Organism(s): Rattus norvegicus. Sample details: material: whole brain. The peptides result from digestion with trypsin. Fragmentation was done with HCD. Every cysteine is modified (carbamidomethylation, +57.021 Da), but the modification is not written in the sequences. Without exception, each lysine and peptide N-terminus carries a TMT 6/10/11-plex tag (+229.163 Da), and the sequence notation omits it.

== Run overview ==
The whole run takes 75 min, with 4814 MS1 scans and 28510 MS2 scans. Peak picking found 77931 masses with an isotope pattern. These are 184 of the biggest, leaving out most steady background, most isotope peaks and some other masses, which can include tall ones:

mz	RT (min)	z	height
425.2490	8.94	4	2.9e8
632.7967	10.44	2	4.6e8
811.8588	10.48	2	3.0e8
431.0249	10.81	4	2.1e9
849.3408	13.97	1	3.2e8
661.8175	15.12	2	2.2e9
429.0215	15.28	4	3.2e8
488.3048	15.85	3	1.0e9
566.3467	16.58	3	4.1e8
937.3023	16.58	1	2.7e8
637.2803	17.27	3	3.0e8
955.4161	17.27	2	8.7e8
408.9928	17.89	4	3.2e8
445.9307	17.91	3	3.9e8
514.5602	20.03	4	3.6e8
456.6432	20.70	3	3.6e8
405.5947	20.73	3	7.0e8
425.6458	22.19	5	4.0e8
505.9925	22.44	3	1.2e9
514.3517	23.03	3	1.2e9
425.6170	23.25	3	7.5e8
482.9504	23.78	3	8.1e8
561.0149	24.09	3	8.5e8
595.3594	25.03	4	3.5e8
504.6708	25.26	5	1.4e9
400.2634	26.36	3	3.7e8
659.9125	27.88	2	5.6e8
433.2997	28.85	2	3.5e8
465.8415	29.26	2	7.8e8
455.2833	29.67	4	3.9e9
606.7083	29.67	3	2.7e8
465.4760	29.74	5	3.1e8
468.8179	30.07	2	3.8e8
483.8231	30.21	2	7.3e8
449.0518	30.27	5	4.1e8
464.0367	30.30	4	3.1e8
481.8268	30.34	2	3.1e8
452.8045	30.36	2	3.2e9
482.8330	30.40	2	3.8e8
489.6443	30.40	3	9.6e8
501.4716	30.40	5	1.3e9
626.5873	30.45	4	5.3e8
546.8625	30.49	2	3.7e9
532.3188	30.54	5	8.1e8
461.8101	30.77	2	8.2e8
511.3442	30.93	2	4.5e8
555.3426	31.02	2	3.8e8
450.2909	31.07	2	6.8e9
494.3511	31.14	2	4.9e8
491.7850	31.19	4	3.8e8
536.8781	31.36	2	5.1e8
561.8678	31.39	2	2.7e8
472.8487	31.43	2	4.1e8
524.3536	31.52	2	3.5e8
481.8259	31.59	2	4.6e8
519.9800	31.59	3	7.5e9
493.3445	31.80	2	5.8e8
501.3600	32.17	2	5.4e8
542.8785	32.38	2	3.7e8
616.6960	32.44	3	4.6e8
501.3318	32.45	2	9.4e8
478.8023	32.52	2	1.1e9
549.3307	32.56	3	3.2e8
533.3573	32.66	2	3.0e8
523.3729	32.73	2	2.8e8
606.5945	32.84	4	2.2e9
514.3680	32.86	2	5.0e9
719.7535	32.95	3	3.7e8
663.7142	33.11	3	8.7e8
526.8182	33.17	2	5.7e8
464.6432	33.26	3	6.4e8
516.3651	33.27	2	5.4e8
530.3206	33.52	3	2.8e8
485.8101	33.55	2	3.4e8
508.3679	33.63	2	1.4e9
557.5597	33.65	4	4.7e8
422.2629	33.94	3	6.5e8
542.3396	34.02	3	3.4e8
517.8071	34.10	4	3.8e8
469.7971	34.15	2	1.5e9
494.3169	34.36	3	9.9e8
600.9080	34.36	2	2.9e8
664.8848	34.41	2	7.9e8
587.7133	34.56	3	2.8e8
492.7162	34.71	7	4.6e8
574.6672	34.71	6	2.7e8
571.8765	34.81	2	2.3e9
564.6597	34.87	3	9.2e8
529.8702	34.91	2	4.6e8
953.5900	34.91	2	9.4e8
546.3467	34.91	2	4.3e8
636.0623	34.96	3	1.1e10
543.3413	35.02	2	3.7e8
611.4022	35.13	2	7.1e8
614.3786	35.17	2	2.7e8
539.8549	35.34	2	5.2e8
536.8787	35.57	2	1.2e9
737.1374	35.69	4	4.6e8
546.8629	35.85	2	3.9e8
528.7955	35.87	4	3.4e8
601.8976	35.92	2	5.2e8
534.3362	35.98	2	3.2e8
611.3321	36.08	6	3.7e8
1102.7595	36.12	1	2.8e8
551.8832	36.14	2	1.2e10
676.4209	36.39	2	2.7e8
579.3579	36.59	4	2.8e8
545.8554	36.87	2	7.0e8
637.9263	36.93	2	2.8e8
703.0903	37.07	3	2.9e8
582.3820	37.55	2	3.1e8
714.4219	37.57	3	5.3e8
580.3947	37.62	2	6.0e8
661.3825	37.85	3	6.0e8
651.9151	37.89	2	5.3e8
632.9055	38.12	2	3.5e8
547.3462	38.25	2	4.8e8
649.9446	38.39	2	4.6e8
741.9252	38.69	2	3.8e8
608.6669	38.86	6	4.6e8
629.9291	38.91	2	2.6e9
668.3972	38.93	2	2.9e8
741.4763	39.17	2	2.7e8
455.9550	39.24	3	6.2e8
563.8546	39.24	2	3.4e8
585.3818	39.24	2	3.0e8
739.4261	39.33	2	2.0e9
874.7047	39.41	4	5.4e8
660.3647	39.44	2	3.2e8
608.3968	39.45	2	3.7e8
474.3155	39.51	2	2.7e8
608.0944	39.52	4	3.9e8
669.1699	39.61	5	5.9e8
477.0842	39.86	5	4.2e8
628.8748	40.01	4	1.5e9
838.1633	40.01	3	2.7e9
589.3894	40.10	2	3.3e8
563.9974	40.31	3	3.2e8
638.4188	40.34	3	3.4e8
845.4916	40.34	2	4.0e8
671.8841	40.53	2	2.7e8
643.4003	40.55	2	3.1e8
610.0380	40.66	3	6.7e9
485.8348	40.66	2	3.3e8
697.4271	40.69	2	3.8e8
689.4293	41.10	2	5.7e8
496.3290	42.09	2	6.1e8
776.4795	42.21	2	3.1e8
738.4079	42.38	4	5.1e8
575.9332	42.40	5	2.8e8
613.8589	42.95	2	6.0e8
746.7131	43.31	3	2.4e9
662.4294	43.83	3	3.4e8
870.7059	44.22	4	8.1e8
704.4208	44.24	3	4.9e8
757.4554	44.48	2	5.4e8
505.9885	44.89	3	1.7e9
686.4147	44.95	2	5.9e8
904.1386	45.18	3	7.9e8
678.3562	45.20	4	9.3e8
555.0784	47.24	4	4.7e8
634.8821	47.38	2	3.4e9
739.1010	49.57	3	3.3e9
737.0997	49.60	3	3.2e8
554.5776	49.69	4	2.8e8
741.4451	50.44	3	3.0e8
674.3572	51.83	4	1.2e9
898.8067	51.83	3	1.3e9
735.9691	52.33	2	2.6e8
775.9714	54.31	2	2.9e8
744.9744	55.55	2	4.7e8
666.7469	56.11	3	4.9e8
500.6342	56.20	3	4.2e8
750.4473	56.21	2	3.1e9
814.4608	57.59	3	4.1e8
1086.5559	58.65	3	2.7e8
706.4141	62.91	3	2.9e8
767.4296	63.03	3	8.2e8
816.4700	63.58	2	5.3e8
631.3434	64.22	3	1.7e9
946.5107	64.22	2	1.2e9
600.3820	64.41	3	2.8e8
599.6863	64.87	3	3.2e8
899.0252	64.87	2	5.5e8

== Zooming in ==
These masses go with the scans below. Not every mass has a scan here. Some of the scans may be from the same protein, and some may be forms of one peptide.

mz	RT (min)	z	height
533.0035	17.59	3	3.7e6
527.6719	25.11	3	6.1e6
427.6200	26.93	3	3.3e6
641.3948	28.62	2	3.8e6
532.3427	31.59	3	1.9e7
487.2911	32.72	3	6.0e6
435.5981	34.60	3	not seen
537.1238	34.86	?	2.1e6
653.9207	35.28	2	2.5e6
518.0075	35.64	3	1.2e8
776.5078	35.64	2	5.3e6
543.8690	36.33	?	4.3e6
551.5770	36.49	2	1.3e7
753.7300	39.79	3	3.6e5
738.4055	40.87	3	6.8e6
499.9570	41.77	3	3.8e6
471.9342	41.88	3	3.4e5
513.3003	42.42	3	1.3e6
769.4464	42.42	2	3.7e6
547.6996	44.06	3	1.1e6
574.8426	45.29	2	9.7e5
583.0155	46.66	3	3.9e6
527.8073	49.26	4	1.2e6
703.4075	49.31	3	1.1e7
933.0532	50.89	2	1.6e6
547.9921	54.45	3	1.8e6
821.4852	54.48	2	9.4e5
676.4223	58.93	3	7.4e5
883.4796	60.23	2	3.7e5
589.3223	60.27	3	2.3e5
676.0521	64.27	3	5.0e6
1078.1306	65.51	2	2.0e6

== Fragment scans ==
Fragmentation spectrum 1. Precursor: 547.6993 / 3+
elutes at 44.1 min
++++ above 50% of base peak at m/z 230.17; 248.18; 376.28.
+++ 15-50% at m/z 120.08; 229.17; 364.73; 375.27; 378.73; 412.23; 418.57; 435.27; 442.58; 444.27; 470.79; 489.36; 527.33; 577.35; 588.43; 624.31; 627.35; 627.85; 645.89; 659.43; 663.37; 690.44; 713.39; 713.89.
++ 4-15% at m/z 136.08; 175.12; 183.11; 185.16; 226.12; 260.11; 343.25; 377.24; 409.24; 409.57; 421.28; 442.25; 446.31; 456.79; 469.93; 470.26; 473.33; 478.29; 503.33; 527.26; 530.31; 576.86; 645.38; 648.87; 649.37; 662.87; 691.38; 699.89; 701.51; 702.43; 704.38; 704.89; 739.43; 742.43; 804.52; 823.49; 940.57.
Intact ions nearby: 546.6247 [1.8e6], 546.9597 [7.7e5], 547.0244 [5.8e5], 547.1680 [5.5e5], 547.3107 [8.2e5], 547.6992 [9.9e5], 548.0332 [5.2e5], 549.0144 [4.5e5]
Assignment: RLQELALVLK (99%)
From: Transmembrane protein 120A (Tmem120a, Q5HZE2)
Peak labels:
- 230.17: tag ion
- 376.28: y1
- 489.36: y2
- 470.79: b6^2
- 435.27: b5^2
- 378.73: b4^2
- 588.43: y3
- 527.33: b7^2
- 940.57: b6
- 739.43: b4-NH3
- 701.51: y4

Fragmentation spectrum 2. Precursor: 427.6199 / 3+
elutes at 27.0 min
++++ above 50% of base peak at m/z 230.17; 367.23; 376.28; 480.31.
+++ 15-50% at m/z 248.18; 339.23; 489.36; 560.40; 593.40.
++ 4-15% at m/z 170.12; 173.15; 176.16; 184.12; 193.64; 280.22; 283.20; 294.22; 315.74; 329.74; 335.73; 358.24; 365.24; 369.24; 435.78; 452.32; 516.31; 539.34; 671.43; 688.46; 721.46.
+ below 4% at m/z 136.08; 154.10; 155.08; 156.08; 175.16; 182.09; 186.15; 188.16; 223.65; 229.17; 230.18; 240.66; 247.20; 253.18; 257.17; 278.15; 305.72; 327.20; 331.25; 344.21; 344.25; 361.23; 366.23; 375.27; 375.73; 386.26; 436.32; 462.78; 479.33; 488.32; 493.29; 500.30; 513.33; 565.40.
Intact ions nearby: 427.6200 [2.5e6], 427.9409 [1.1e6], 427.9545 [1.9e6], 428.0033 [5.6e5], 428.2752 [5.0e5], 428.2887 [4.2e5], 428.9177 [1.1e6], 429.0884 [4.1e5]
Assignment: HLLQAIK (99%)
From: LAS1-like, ribosome biogenesis factor (Las1l, A0A096MJM8)
Peak labels:
- 367.23: b1
- 376.28: y1
- 480.31: b2
- 230.17: tag ion
- 489.36: y2
- 560.40: y3
- 593.40: b3
- 339.23: a1
- 671.43: y4-NH3
- 452.32: a2
- 688.46: y4
- 184.12: b1^2
- 721.46: b4
- 565.40: a3
- 361.23: b4^2
- 240.66: b2^2

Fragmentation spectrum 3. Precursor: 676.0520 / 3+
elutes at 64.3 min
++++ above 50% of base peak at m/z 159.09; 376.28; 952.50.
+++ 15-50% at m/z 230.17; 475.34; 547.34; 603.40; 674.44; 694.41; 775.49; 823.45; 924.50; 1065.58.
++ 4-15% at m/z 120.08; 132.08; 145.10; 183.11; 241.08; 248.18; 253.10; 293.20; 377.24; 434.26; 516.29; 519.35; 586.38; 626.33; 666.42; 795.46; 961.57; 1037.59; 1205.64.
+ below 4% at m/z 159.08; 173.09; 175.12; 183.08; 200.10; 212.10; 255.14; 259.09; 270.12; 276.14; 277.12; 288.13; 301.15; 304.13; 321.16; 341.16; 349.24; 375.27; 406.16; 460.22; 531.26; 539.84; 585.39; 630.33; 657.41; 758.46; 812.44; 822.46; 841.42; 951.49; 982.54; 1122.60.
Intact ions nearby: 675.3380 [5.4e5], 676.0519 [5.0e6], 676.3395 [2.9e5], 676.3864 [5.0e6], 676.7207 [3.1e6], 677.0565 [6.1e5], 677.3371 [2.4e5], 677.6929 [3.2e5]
Assignment: FGLFEELWTAQVK (99%)
From: Threonine--tRNA ligase, mitochondrial (Tars2, Q68FW7)
Peak labels:
- 952.50: b6
- 376.28: y1
- 159.09: imm(W)
- 823.45: b5
- 475.34: y2
- 547.34: b3
- 1065.58: b7
- 694.41: b4
- 674.44: y4
- 603.40: y3
- 230.17: tag ion
- 775.49: y5
- 924.50: a6
- 586.38: y3-NH3
- 120.08: imm(F)
- 434.26: b2
- 1037.59: a7
- 519.35: a3
- 795.46: a5
- 377.24: b1
- 666.42: a4
- 145.10: internal-TA-CO
- 961.57: y6
- 241.08: internal-EE-H2O
- 277.12: internal-FE
- 259.09: internal-EE
- 585.39: y3-H2O
- 200.10: internal-AQ
- 758.46: y5-NH3
- 657.41: y4-NH3
- 349.24: a1
- 270.12: internal-WT-H2O
- 173.09: internal-TA
- 301.15: internal-TAQ
- 288.13: internal-WT
- 406.16: internal-FEE

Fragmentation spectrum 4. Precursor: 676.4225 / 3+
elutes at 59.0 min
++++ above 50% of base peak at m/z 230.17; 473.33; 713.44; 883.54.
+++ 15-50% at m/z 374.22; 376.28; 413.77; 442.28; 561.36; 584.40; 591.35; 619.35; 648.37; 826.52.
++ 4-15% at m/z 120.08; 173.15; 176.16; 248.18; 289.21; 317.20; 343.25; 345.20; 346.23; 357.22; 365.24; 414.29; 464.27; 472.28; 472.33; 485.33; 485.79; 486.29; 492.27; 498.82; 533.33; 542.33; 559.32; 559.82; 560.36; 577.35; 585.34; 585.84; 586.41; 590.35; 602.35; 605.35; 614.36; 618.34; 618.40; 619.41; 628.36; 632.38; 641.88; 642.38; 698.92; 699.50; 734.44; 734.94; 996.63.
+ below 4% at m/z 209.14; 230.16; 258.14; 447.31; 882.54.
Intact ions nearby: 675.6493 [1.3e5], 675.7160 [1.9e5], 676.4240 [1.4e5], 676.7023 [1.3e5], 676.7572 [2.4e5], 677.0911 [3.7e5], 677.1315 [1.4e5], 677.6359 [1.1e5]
Assignment: LAAVELGLSSSALLPK (99%)
From: Asparagine synthetase domain-containing protein 1 (Asnsd1, A6INT9)
Peak labels:
- 473.33: y2
- 883.54: b7
- 230.17: tag ion
- 713.44: b5
- 376.28: y1
- 826.52: b6
- 584.40: b4
- 485.33: b3
- 996.63: b8
- 586.41: y3
- 343.25: b1
- 414.29: b2
- 699.50: y4
- 258.14: internal-GLS

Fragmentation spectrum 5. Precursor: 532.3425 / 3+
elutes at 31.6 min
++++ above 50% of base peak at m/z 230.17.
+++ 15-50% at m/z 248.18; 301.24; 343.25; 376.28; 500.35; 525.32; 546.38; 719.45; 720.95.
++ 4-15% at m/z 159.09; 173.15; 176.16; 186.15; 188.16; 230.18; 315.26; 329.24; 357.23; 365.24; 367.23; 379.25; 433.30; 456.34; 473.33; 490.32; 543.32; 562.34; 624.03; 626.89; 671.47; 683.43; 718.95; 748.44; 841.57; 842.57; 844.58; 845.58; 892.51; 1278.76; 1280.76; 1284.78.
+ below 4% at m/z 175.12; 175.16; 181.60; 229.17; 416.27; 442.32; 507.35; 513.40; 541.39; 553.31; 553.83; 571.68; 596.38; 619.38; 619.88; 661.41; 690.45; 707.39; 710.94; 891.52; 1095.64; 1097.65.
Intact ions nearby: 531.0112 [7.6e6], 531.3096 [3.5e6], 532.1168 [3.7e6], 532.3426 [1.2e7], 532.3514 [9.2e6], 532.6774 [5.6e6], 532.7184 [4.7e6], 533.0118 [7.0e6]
Assignment: IFKSDGLK (99%)
From: ADP/ATP translocase 1 (Slc25a4, Q05962)
Peak labels:
- 230.17: tag ion
- 376.28: y1
- 546.38: y3
- 343.25: b1
- 525.32: b5^2
- 315.26: a1
- 748.44: y5
- 626.89: y7^2
- 490.32: b2
- 661.41: y4
- 707.39: internal-FKSD
- 553.83: b6^2

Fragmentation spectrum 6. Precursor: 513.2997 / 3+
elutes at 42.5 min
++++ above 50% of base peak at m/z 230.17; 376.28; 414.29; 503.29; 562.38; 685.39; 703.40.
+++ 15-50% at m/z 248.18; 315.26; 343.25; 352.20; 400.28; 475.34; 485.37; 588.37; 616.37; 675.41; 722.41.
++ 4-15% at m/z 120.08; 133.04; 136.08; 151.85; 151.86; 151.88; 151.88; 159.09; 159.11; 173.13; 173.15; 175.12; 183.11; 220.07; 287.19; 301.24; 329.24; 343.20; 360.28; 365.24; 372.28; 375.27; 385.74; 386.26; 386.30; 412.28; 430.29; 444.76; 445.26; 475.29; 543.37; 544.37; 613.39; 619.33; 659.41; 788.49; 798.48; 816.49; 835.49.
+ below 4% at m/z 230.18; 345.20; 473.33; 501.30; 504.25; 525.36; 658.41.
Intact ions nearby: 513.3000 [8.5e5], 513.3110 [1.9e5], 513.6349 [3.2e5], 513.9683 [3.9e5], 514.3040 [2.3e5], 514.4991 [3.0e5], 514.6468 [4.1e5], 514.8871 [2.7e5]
Assignment: LCLSICSVK (99%)
From: Phosphatidylinositol 4,5-bisphosphate 3-kinase catalytic subunit alpha isoform (Pik3ca, A0A0G2K344)
Peak labels:
- 376.28: y1
- 703.40: b4
- 503.29: b2
- 230.17: tag ion
- 562.38: y3
- 685.39: b4-H2O
- 343.25: b1
- 616.37: b3
- 722.41: y4
- 475.34: y2
- 315.26: a1
- 675.41: a4
- 588.37: a3
- 816.49: b5
- 133.04: imm(C(cam))
- 788.49: a5
- 475.29: a2
- 544.37: y3-H2O
- 798.48: b5-H2O
- 835.49: y5

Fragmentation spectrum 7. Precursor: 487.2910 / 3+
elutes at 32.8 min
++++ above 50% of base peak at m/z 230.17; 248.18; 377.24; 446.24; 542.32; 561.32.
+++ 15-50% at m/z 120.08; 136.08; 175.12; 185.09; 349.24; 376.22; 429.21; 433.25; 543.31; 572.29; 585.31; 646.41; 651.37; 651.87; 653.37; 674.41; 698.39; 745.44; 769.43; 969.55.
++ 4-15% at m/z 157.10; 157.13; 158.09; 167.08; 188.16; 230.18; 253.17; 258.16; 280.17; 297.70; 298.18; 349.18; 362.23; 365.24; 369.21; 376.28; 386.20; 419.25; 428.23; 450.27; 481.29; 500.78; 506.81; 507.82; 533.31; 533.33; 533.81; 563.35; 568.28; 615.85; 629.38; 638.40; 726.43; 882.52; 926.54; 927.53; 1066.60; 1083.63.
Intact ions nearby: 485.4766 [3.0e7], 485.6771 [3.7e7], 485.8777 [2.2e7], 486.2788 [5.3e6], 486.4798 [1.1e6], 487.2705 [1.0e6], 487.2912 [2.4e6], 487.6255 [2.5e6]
Assignment: FPSLALRPSSR (99%)
From: Phosphatidylinositol 4,5-bisphosphate 5-phosphatase A (Inpp5j, Q9JMC1)
Peak labels:
- 542.32: y10^2
- 446.24: y4
- 230.17: tag ion
- 561.32: b3
- 377.24: b1
- 769.43: y7-NH3
- 175.12: y1
- 674.41: b4
- 698.39: y6-NH3
- 120.08: imm(F)
- 745.44: b5
- 969.55: y9-NH3
- 429.21: y4-NH3
- 349.24: a1
- 543.31: b3-H2O
- 585.31: y5-NH3
- 646.41: a4
- 185.09: internal-PS
- 882.52: y8-NH3
- 1066.60: y10-NH3
- 507.82: b7^2
- 157.10: internal-PS-CO
- 533.81: y10-NH3^2
- 369.21: internal-PSLA
- 158.09: y1-NH3
- 428.23: y4-H2O
- 280.17: internal-PSL-H2O
- 481.29: parent-H2O^3
- 298.18: internal-PSL
- 167.08: internal-PS-H2O
- 533.33: a3
- 1083.63: y10
- 349.18: y3
- 533.31: y10-H2O^2
- 638.40: internal-PSLALR
- 450.27: y8^2

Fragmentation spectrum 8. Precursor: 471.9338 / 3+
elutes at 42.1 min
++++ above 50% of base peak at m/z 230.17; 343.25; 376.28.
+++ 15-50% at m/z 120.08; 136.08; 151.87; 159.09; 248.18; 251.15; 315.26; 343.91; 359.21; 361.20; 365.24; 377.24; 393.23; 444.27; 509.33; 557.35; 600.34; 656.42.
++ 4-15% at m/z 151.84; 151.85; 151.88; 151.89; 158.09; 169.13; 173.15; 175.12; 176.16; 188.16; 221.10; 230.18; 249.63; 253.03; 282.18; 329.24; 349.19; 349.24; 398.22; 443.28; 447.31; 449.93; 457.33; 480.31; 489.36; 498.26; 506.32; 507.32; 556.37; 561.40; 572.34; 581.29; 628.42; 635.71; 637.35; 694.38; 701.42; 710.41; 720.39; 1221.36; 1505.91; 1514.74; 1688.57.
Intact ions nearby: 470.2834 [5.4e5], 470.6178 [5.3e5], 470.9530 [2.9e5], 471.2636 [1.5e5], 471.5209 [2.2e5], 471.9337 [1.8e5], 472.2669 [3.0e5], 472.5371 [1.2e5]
Assignment: VDLVLM(ox)HWR (90%)
From: DnaJ heat shock protein family (Hsp40) member C13 (Dnajc13, A0A8I6AFJ7)
Peak labels:
- 230.17: tag ion
- 444.27: b2
- 557.35: b3
- 159.09: imm(W)
- 656.42: b4
- 361.20: y2
- 329.24: b1
- 581.29: y4-CH4SO
- 175.12: y1
- 694.38: y5-CH4SO
- 498.26: y3
- 158.09: y1-NH3
- 628.42: a4
- 249.63: y3^2

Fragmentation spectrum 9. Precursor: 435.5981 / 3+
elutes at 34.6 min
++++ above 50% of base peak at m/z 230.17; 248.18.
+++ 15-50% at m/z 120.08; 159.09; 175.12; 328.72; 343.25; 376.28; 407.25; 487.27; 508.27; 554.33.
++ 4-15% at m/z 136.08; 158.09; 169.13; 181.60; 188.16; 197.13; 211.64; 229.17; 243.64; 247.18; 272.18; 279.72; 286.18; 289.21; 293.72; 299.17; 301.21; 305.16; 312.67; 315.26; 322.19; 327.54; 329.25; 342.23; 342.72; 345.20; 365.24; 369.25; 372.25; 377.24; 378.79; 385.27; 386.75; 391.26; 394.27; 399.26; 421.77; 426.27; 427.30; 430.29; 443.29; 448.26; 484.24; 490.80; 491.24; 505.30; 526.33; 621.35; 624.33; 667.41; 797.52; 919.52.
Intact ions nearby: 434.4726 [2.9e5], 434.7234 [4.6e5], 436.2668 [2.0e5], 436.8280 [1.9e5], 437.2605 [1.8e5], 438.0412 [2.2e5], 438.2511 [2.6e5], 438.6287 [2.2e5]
Assignment: RGQILWFR (99%)
From: Plasma membrane calcium-transporting ATPase 2 (Atp2b2, P11506) (or a close relative)
Peak labels:
- 230.17: tag ion
- 120.08: imm(F)
- 175.12: y1
- 159.09: imm(W)
- 508.27: y3
- 554.33: b3-NH3
- 621.35: y4
- 158.09: y1-NH3
- 322.19: y2
- 399.26: b5^2
- 286.18: b3^2
- 305.16: y2-NH3
- 299.17: internal-GQI
- 443.29: b2
- 342.72: b4^2
- 667.41: b4-NH3
- 491.24: y3-NH3
- 919.52: y7
- 426.27: b2-NH3
- 797.52: b5

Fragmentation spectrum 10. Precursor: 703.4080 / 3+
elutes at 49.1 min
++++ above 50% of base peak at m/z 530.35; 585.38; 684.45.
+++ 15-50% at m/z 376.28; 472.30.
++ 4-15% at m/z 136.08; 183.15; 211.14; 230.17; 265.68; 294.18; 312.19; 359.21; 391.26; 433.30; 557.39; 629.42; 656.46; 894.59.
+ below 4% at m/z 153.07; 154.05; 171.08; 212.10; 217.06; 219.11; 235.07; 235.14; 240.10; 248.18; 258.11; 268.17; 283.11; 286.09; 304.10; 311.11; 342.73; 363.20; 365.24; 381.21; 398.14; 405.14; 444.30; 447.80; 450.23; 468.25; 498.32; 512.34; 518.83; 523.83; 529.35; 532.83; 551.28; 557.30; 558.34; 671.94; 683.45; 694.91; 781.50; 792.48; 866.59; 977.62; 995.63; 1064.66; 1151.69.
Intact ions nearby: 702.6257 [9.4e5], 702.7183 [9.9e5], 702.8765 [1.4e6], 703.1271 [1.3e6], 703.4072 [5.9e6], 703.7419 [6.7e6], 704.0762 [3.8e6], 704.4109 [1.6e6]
Assignment: ELLVPLTSSM(ox)YVPGK (99%)
From: Prefoldin subunit 5 (Pfdn5_predicted, A6KCU4)
Peak labels:
- 684.45: b4
- 530.35: y3
- 585.38: b3
- 472.30: b2
- 376.28: y1
- 433.30: y2
- 230.17: tag ion
- 894.59: b6
- 629.42: y4
- 312.19: internal-PLT
- 359.21: b1
- 265.68: y3^2
- 294.18: internal-PLT-H2O
- 183.15: internal-PL-CO
- 211.14: internal-PL
- 136.08: imm(Y)
- 656.46: a4
- 557.39: a3
- 235.07: internal-SM(ox)
- 792.48: y5
- 995.63: b7
- 283.11: internal-M(ox)Y-CO
- 444.30: a2
- 398.14: internal-SM(ox)Y
- 781.50: b5
- 1151.69: b9-H2O
- 866.59: a6
- 977.62: b7-H2O
- 512.34: y3-H2O
- 1064.66: b8-H2O
- 217.06: internal-SM(ox)-H2O
- 311.11: internal-M(ox)Y

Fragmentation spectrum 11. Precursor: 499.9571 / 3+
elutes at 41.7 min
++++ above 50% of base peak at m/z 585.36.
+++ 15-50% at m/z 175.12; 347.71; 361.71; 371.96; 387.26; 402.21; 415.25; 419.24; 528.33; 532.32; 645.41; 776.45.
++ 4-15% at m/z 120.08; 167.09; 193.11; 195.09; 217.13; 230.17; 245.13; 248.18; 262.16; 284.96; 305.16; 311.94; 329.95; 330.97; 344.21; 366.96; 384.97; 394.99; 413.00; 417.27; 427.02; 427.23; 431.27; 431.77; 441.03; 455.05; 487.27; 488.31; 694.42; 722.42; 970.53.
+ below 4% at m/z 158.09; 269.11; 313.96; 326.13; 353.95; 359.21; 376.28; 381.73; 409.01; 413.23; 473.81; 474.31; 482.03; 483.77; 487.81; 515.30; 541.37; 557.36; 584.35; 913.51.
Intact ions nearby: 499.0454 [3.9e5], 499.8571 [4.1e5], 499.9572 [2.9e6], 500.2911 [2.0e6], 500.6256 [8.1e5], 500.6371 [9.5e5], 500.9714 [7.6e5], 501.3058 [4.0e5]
Assignment: GGAIGHMLLPFR (99%)
From: Short chain dehydrogenase/reductase family 39U, member 1 (Sdr39u1, A0A8I6AMY4)
Peak labels:
- 585.36: b5
- 415.25: b3
- 776.45: y6
- 645.41: y5
- 361.71: b6^2
- 402.21: y3-NH3
- 528.33: b4
- 419.24: y3
- 387.26: a3
- 532.32: y4
- 175.12: y1
- 230.17: tag ion
- 217.13: internal-PF-CO
- 167.09: internal-GH-CO
- 344.21: b2
- 305.16: y2-NH3
- 427.23: b7^2
- 245.13: internal-PF
- 722.42: b6
- 970.53: y8
- 195.09: internal-GH
- 120.08: imm(F)
- 694.42: a6
- 515.30: y4-NH3
- 158.09: y1-NH3
- 557.36: a5
- 483.77: b8^2
- 269.11: internal-HM
- 326.13: internal-GHM
- 913.51: y7

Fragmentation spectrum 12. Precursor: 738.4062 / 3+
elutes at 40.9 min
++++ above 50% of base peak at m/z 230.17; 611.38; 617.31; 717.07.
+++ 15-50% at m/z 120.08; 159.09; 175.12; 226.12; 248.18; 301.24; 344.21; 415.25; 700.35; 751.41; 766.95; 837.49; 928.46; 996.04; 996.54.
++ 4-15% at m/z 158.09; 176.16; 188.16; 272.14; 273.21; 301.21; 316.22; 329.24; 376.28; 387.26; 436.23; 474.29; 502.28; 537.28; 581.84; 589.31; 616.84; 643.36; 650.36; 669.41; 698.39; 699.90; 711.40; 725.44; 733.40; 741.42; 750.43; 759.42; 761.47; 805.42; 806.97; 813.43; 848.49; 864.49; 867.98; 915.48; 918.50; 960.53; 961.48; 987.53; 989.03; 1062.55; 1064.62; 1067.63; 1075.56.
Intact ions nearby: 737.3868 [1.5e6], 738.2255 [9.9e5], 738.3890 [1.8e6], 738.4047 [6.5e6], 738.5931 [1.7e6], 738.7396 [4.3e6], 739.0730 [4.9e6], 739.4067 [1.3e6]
Assignment: NASDM(ox)IDKLTLTFNR (99%)
From: ATP synthase F(1) complex subunit gamma, mitochondrial (Atp5f1c, P35435)
Peak labels:
- 230.17: tag ion
- 717.07: parent-CH4SO^3
- 617.31: b4
- 611.38: y8^2
- 175.12: y1
- 344.21: b1
- 928.46: b7-CH4SO
- 120.08: imm(F)
- 415.25: b2
- 751.41: y6
- 700.35: b5-CH4SO
- 589.31: a4
- 316.22: a1
- 650.36: y5
- 272.14: y2-NH3
- 387.26: a2
- 864.49: y7
- 502.28: b3
- 537.28: y4
- 733.40: y6-H2O
- 158.09: y1-NH3
- 813.43: b6-CH4SO
- 436.23: y3
- 474.29: a3
- 725.44: y10^2

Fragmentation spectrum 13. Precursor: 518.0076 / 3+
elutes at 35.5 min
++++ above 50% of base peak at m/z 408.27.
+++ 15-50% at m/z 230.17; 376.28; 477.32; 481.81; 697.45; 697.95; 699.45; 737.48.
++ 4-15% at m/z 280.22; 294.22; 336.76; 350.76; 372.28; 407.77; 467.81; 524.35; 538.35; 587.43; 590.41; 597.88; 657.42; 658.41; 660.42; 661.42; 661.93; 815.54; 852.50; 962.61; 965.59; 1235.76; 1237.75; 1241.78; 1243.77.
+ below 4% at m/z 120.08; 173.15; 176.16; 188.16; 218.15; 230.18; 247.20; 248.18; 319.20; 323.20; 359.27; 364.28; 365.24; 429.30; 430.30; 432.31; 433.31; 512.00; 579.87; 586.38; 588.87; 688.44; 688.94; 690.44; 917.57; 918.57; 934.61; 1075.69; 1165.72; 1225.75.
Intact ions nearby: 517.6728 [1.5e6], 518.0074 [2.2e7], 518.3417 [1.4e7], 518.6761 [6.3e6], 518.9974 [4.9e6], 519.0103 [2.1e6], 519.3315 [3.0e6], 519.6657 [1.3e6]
Assignment: KIDFLTK (99%)
From: Prefoldin subunit 5 (Pfdn5_predicted, A6KCU4)
Peak labels:
- 408.27: b3^2
- 230.17: tag ion
- 737.48: y4
- 477.32: y2
- 481.81: b4^2
- 376.28: y1
- 294.22: b1^2
- 815.54: b3
- 590.41: y3
- 538.35: b5^2
- 852.50: y5
- 965.59: y6
- 962.61: b4
- 587.43: b1
- 350.76: b2^2
- 1075.69: b5
- 120.08: imm(F)
- 588.87: b6^2
- 512.00: parent-H2O^3
- 579.87: b6-H2O^2
- 934.61: a4

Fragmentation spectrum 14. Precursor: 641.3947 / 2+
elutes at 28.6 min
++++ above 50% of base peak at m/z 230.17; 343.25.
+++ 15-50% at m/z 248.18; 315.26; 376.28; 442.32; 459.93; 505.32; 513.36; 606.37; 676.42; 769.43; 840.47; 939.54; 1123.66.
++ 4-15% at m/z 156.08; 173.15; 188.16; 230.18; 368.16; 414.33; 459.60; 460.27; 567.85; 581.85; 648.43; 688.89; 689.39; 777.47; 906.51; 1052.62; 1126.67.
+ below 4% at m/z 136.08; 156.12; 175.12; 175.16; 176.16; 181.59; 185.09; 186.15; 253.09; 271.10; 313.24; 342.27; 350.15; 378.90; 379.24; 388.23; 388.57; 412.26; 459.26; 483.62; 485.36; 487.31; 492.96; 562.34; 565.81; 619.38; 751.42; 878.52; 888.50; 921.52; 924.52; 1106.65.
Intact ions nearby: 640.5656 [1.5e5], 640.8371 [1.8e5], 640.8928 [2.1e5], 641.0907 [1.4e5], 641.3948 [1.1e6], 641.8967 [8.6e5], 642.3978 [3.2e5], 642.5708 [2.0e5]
Assignment: IVAYTEK (99%)
From: Protein disulfide-isomerase A3 (Pdia3, P11598)
Peak labels:
- 230.17: tag ion
- 343.25: b1
- 315.26: a1
- 442.32: b2
- 513.36: b3
- 939.54: y6
- 376.28: y1
- 840.47: y5
- 769.43: y4
- 606.37: y3
- 505.32: y2
- 676.42: b4
- 906.51: b6
- 777.47: b5
- 414.33: a2
- 648.43: a4
- 888.50: b6-H2O
- 136.08: imm(Y)
- 485.36: a3
- 487.31: y2-H2O
- 921.52: y6-H2O
- 878.52: a6
- 751.42: y4-H2O

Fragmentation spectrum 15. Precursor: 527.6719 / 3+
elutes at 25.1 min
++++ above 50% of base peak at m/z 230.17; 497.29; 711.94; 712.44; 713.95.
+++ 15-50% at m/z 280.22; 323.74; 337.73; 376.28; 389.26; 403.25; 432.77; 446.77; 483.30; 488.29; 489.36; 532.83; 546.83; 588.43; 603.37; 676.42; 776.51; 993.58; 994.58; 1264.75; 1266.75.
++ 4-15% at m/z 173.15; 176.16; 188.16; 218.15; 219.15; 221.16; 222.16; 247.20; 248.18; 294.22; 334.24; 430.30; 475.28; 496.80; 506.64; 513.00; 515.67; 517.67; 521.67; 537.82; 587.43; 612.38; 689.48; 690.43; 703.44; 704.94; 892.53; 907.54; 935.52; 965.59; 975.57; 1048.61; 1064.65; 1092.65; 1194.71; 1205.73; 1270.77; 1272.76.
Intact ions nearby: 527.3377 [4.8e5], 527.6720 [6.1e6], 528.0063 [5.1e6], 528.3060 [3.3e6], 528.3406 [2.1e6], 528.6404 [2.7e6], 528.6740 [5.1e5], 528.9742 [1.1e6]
Assignment: KSMSTVIK (50%); alternatively KSMSTVLK (50%)
Leucine and isoleucine cannot be told apart here.
From: Plasma membrane calcium-transporting ATPase 2 (Atp2b2, P11506) (or a close relative)
Peak labels (top candidate):
- 497.29: b5^2
- 230.17: tag ion
- 489.36: y2
- 546.83: b6^2
- 376.28: y1
- 446.77: b4^2
- 776.51: y5
- 994.58: y7
- 403.25: b3^2
- 588.43: y3
- 993.58: b5
- 337.73: b2^2
- 603.37: b7^2
- 488.29: b5-H2O^2
- 689.48: y4
- 1092.65: b6
- 521.67: parent-H2O^3
- 294.22: b1^2
- 892.53: b4
- 965.59: a5
- 1064.65: a6
- 587.43: b1
- 537.82: b6-H2O^2
- 907.54: y6
- 1205.73: b7
- 975.57: b5-H2O

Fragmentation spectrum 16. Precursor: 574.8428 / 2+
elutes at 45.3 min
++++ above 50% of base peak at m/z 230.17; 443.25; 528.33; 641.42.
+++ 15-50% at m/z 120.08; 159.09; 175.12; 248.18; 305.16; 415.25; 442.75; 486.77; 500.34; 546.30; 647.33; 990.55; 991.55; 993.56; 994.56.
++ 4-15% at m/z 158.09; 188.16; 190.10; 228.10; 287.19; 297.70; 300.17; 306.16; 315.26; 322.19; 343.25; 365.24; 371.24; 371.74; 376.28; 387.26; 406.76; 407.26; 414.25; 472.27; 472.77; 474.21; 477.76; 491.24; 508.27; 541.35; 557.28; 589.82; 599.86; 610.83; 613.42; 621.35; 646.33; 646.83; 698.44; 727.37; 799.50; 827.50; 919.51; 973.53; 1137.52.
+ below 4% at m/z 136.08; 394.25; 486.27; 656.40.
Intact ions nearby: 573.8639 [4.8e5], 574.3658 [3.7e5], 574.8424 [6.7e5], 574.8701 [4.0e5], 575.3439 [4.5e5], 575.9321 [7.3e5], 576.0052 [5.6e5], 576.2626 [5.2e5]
Relative to scan 9, the neutral mass is about 156.10 Da lighter. The peaks in common include scan 9's y1, y2, y3 and y4. Shifted by that mass: that scan's b2 to 287.19 (b1 here), b5 to 641.42 (b4 here).
Assignment: GQILWFR (99%)
From: Plasma membrane calcium-transporting ATPase 2 (Atp2b2, P11506) (or a close relative)
Peak labels:
- 641.42: b4
- 528.33: b3
- 230.17: tag ion
- 175.12: y1
- 415.25: b2
- 159.09: imm(W)
- 120.08: imm(F)
- 305.16: y2-NH3
- 500.34: a3
- 827.50: b5
- 158.09: y1-NH3
- 799.50: a5
- 322.19: y2
- 287.19: b1
- 621.35: y4
- 613.42: a4
- 491.24: y3-NH3
- 387.26: a2
- 508.27: y3

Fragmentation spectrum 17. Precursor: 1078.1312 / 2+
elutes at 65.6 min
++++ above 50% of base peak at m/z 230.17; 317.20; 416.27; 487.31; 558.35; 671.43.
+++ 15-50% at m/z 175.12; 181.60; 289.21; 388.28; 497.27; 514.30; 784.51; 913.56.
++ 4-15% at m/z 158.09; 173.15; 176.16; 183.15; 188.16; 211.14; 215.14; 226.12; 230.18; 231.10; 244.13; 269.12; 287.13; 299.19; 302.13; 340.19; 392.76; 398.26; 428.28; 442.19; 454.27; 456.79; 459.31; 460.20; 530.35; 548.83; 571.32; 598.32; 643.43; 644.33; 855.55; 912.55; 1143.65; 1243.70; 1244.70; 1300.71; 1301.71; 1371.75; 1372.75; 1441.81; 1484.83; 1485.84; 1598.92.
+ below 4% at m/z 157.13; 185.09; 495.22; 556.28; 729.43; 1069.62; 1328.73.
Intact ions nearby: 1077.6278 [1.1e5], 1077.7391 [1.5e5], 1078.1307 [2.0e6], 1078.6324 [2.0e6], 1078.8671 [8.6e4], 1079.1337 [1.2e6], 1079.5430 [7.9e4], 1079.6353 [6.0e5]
Assignment: SVAALLAGTTEAILTPLER (99%)
From: Mitochondrial nicotinamide adenine dinucleotide transporter SLC25A51 (Slc25a51, Q52KK3)
Peak labels:
- 558.35: b4
- 487.31: b3
- 317.20: b1
- 671.43: b5
- 416.27: b2
- 230.17: tag ion
- 175.12: y1
- 388.28: a2
- 514.30: y4
- 784.51: b6
- 497.27: y4-NH3
- 289.21: a1
- 530.35: a4
- 643.43: a5
- 855.55: b7
- 459.31: a3
- 183.15: internal-PL-CO
- 1301.71: y12 iso1
- 302.13: internal-TEA
- 340.19: internal-PLE
- 211.14: internal-PL
- 1300.71: y12
- 1484.83: y14
- 1371.75: y13
- 287.13: y2-NH3
- 598.32: y5-NH3
- 158.09: y1-NH3
- 231.10: internal-TE
- 398.26: b2-H2O
- 215.14: internal-LT
- 1069.62: parent-NH3^2

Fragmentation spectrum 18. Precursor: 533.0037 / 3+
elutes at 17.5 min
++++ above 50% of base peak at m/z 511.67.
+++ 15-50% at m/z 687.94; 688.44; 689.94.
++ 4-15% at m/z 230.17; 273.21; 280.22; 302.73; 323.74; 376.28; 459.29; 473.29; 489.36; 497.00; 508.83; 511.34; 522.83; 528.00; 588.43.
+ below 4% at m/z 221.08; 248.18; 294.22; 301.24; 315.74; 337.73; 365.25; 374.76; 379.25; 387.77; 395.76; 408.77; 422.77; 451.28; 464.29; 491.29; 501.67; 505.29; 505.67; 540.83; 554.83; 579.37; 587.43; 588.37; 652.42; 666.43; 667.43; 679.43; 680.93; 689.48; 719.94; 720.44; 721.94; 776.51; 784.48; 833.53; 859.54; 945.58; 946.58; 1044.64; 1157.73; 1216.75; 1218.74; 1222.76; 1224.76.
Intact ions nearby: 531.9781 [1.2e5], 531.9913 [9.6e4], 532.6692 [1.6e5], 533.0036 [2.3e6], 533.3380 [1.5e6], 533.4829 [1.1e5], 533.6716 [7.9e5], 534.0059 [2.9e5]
Assignment: KSM(ox)STVIK (45%); alternatively KSM(ox)STVLK (45%)
Leucine and isoleucine cannot be told apart here.
From: Plasma membrane calcium-transporting ATPase 2 (Atp2b2, P11506) (or a close relative)
Peak labels (top candidate):
- 511.67: parent-CH4SO^3
- 230.17: tag ion
- 489.36: y2
- 376.28: y1
- 588.43: y3
- 776.51: y5
- 946.58: y7-CH4SO
- 337.73: b2^2
- 689.48: y4
- 1044.64: b6-CH4SO
- 505.29: b5^2
- 294.22: b1^2
- 945.58: b5-CH4SO
- 1157.73: b7-CH4SO
- 859.54: y6-CH4SO
- 587.43: b1
- 554.83: b6^2

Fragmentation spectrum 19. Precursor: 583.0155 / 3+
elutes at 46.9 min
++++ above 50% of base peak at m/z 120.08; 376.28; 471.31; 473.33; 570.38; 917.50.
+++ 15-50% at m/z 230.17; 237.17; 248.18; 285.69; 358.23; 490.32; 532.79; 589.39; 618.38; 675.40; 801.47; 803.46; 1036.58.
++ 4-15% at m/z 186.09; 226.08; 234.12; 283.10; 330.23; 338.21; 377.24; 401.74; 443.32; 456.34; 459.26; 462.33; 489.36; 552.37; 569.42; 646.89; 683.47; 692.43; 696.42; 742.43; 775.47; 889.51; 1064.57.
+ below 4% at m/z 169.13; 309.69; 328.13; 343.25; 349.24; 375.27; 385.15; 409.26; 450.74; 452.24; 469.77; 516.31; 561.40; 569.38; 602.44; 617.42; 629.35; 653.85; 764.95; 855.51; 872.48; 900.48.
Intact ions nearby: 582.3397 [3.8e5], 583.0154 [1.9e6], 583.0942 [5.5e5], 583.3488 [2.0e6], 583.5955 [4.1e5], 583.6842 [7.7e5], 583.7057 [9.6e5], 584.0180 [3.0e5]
Assignment: QIFGQNFIPPK (99%)
From: Plasma membrane calcium-transporting ATPase 2 (Atp2b2, P11506)
Peak labels:
- 376.28: y1
- 473.33: y2
- 570.38: y3
- 917.50: b6
- 120.08: imm(F)
- 471.31: b2
- 618.38: b3
- 803.46: b5
- 230.17: tag ion
- 358.23: b1
- 285.69: y3^2
- 675.40: b4
- 237.17: y2^2
- 1036.58: a7
- 1064.57: b7
- 775.47: a5
- 889.51: a6
- 443.32: a2
- 552.37: y3-H2O
- 330.23: a1
- 186.09: internal-GQ
- 683.47: y4
- 900.48: b6-NH3

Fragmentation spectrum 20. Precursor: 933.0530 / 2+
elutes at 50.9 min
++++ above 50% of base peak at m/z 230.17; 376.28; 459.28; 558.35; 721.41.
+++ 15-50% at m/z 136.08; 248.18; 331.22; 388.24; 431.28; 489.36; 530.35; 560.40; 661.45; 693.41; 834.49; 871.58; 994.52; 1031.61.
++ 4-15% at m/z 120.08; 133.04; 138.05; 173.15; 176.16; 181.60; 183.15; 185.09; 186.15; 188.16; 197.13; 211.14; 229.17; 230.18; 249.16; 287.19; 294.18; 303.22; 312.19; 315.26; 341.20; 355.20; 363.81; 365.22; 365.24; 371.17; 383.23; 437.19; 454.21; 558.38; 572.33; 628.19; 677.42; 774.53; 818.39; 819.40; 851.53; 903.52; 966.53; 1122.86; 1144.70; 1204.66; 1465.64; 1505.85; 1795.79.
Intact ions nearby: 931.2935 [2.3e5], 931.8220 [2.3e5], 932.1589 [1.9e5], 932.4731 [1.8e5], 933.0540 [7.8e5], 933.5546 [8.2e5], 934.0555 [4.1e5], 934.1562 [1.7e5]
Assignment: TGAVYLCPLTALK (99%)
From: Integrin alpha 3 variant B (Itga3, I4DUB5)
Peak labels:
- 230.17: tag ion
- 558.35: b4
- 459.28: b3
- 721.41: b5
- 376.28: y1
- 834.49: b6
- 871.58: y6
- 994.52: b7
- 530.35: a4
- 431.28: a3
- 489.36: y2
- 661.45: y4
- 388.24: b2
- 560.40: y3
- 136.08: imm(Y)
- 1031.61: y7
- 693.41: a5
- 331.22: b1
- 183.15: internal-PL-CO
- 966.53: a7
- 303.22: a1
- 294.18: internal-PLT-H2O
- 371.17: internal-LCP
- 312.19: internal-PLT
- 1144.70: y8
- 211.14: internal-PL
- 1204.66: b9
- 133.04: imm(C(cam))
- 383.23: internal-PLTA
- 437.19: internal-YLC
- 774.53: y5

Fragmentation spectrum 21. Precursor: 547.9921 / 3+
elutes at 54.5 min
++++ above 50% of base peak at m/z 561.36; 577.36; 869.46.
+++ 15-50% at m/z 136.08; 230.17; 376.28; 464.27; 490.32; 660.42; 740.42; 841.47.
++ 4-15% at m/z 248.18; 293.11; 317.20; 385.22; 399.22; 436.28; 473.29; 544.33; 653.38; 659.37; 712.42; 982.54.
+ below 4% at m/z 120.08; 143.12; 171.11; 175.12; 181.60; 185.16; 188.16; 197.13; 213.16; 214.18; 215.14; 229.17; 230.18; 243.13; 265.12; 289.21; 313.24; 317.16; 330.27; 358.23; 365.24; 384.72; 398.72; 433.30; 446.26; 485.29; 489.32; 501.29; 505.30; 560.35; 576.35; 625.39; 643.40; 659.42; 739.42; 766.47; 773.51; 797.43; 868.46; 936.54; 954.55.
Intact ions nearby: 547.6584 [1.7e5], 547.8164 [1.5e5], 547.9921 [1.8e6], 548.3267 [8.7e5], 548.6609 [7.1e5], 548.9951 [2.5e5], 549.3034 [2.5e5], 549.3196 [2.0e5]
Assignment: SFLYEIVANK (99%)
From: Deoxynucleoside triphosphate triphosphohydrolase SAMHD1 (Samhd1, D3Z898)
Peak labels:
- 869.46: b5
- 561.36: y3
- 577.36: b3
- 740.42: b4
- 490.32: y2
- 230.17: tag ion
- 376.28: y1
- 464.27: b2
- 136.08: imm(Y)
- 660.42: y4
- 841.47: a5
- 982.54: b6
- 712.42: a4
- 317.20: b1
- 473.29: y2-NH3
- 544.33: y3-NH3
- 436.28: a2
- 293.11: internal-YE
- 954.55: a6
- 185.16: internal-IV-CO
- 120.08: imm(F)
- 773.51: y5
- 143.12: internal-VA-CO
- 643.40: y4-NH3
- 215.14: internal-EI-CO
- 171.11: internal-VA
- 446.26: b2-H2O
- 289.21: a1
- 213.16: internal-IV
- 243.13: internal-EI
- 265.12: internal-YE-CO

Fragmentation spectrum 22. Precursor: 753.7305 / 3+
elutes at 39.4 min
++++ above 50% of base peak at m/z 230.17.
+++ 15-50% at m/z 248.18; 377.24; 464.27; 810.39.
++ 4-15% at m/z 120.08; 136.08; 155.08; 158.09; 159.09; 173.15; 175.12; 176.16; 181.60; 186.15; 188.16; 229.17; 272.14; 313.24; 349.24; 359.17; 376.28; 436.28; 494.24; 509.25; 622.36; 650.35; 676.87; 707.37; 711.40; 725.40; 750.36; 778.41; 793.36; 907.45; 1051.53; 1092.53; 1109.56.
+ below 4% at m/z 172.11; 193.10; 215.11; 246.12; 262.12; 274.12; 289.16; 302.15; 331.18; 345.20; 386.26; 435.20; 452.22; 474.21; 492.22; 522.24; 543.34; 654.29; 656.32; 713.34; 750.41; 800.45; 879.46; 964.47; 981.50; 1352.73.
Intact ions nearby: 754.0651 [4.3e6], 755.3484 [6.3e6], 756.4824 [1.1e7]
Assignment: FSWGAEGQKPGFGYGGR (99%)
From: Myelin basic protein (Mbp, P02688)
Peak labels:
- 230.17: tag ion
- 810.39: y8
- 377.24: b1
- 464.27: b2
- 120.08: imm(F)
- 349.24: a1
- 707.37: b4
- 159.09: imm(W)
- 778.41: b5
- 622.36: a3
- 136.08: imm(Y)
- 436.28: a2
- 175.12: y1
- 158.09: y1-NH3
- 907.45: b6
- 272.14: y3-NH3
- 1092.53: b8
- 650.35: b3
- 793.36: y8-NH3
- 509.25: y5
- 676.87: y11^2
- 155.08: internal-PG
- 359.17: internal-PGFG
- 725.40: b9^2
- 964.47: b7
- 750.41: a5
- 713.34: y7
- 289.16: y3
- 246.12: internal-SW-CO
- 302.15: internal-PGF
- 215.11: y2-NH3
- 435.20: y4-NH3
- 1352.73: y11
- 522.24: internal-PGFGY
- 452.22: y4
- 656.32: y6
- 879.46: a6
- 262.12: internal-GFG
- 492.22: y5-NH3
- 543.34: internal-GQK
- 274.12: internal-SW

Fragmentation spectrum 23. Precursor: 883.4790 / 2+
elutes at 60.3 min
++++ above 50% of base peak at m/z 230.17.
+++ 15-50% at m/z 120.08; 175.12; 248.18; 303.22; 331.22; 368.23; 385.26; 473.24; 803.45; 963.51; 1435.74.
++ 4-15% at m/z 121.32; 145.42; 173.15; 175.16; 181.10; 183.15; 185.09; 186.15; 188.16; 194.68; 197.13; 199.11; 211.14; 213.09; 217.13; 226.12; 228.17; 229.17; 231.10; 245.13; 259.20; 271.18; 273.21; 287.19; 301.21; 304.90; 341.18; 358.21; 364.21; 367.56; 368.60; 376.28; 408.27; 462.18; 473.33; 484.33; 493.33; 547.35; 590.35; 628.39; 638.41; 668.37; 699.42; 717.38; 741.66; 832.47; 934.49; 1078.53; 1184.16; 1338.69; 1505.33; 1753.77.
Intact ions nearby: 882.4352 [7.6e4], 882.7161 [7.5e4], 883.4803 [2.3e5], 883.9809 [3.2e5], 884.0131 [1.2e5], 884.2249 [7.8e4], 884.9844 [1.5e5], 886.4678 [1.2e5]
Assignment: TPFIDMFNSVPLR (99%)
From: Non-lysosomal glucosylceramidase (Gba2, Q5M868)
Peak labels:
- 230.17: tag ion
- 963.51: y8
- 303.22: a1
- 1435.74: y12
- 331.22: b1
- 368.23: y3-NH3
- 175.12: y1
- 120.08: imm(F)
- 473.24: internal-PFID
- 385.26: y3
- 803.45: b5
- 1078.53: y9
- 934.49: b6
- 358.21: internal-PFI
- 668.37: y6-NH3
- 1338.69: y11
- 832.47: y7
- 271.18: y2-NH3
- 484.33: y4
- 547.35: a3

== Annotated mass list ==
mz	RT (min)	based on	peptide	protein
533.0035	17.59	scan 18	KSM(ox)STVIK (I or L uncertain)	Atp2b2 (or a close relative)
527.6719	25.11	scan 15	KSMSTVIK (I or L uncertain)	Atp2b2 (or a close relative)
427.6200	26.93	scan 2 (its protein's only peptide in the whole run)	HLLQAIK	Las1l (rests on one peptide)
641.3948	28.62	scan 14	IVAYTEK	Pdia3
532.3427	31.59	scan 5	IFKSDGLK	Slc25a4
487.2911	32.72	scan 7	FPSLALRPSSR	Inpp5j
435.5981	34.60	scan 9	RGQILWFR	Atp2b2 (or a close relative)
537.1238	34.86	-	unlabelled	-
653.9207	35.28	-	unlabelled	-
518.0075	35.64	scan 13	KIDFLTK	Prefoldin subunit 5 (A6KCU4)
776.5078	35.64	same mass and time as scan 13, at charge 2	KIDFLTK	Prefoldin subunit 5 (A6KCU4)
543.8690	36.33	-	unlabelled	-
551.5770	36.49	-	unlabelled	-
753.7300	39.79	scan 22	FSWGAEGQKPGFGYGGR	Mbp
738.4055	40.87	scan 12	NASDM(ox)IDKLTLTFNR	Atp5f1c
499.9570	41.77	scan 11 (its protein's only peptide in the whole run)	GGAIGHMLLPFR	Sdr39u1 (rests on one peptide)
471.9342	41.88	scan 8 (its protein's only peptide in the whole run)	VDLVLM(ox)HWR	Dnajc13 (rests on one peptide)
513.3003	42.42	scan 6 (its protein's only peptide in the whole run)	LCLSICSVK	Pik3ca (rests on one peptide)
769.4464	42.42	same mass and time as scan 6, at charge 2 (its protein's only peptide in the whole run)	LCLSICSVK	Pik3ca (rests on one peptide)
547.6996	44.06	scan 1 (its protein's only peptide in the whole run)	RLQELALVLK	Tmem120a (rests on one peptide)
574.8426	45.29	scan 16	GQILWFR	Atp2b2 (or a close relative)
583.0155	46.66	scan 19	QIFGQNFIPPK	Atp2b2
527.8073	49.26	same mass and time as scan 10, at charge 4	ELLVPLTSSM(ox)YVPGK	Prefoldin subunit 5 (A6KCU4)
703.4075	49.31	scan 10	ELLVPLTSSM(ox)YVPGK	Prefoldin subunit 5 (A6KCU4)
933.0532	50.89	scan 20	TGAVYLCPLTALK	Itga3
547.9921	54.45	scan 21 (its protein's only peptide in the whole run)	SFLYEIVANK	Samhd1 (rests on one peptide)
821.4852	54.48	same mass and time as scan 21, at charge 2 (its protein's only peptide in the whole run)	SFLYEIVANK	Samhd1 (rests on one peptide)
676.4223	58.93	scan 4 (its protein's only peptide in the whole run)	LAAVELGLSSSALLPK	Asnsd1 (rests on one peptide)
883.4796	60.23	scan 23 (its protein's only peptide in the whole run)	TPFIDMFNSVPLR	Gba2 (rests on one peptide)
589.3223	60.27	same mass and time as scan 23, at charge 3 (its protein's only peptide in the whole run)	TPFIDMFNSVPLR	Gba2 (rests on one peptide)
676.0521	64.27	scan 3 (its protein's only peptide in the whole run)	FGLFEELWTAQVK	Tars2 (rests on one peptide)
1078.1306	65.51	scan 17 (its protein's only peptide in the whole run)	SVAALLAGTTEAILTPLER	Slc25a51 (rests on one peptide)

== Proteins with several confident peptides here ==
- Scans 9, 15, 16, 18 and 19: 4 peptides of Plasma membrane calcium-transporting ATPase 2 (Atp2b2, P11506). These scans cover residues 80-90, 607-614 and 1125-1132 of its 1243 residues. 3 of the peptides could also come from a close relative.
- Scans 10 and 13: 2 peptides of Prefoldin subunit 5 (Pfdn5_predicted, A6KCU4). These scans cover residues 61-75 and 106-112 of its 187 residues.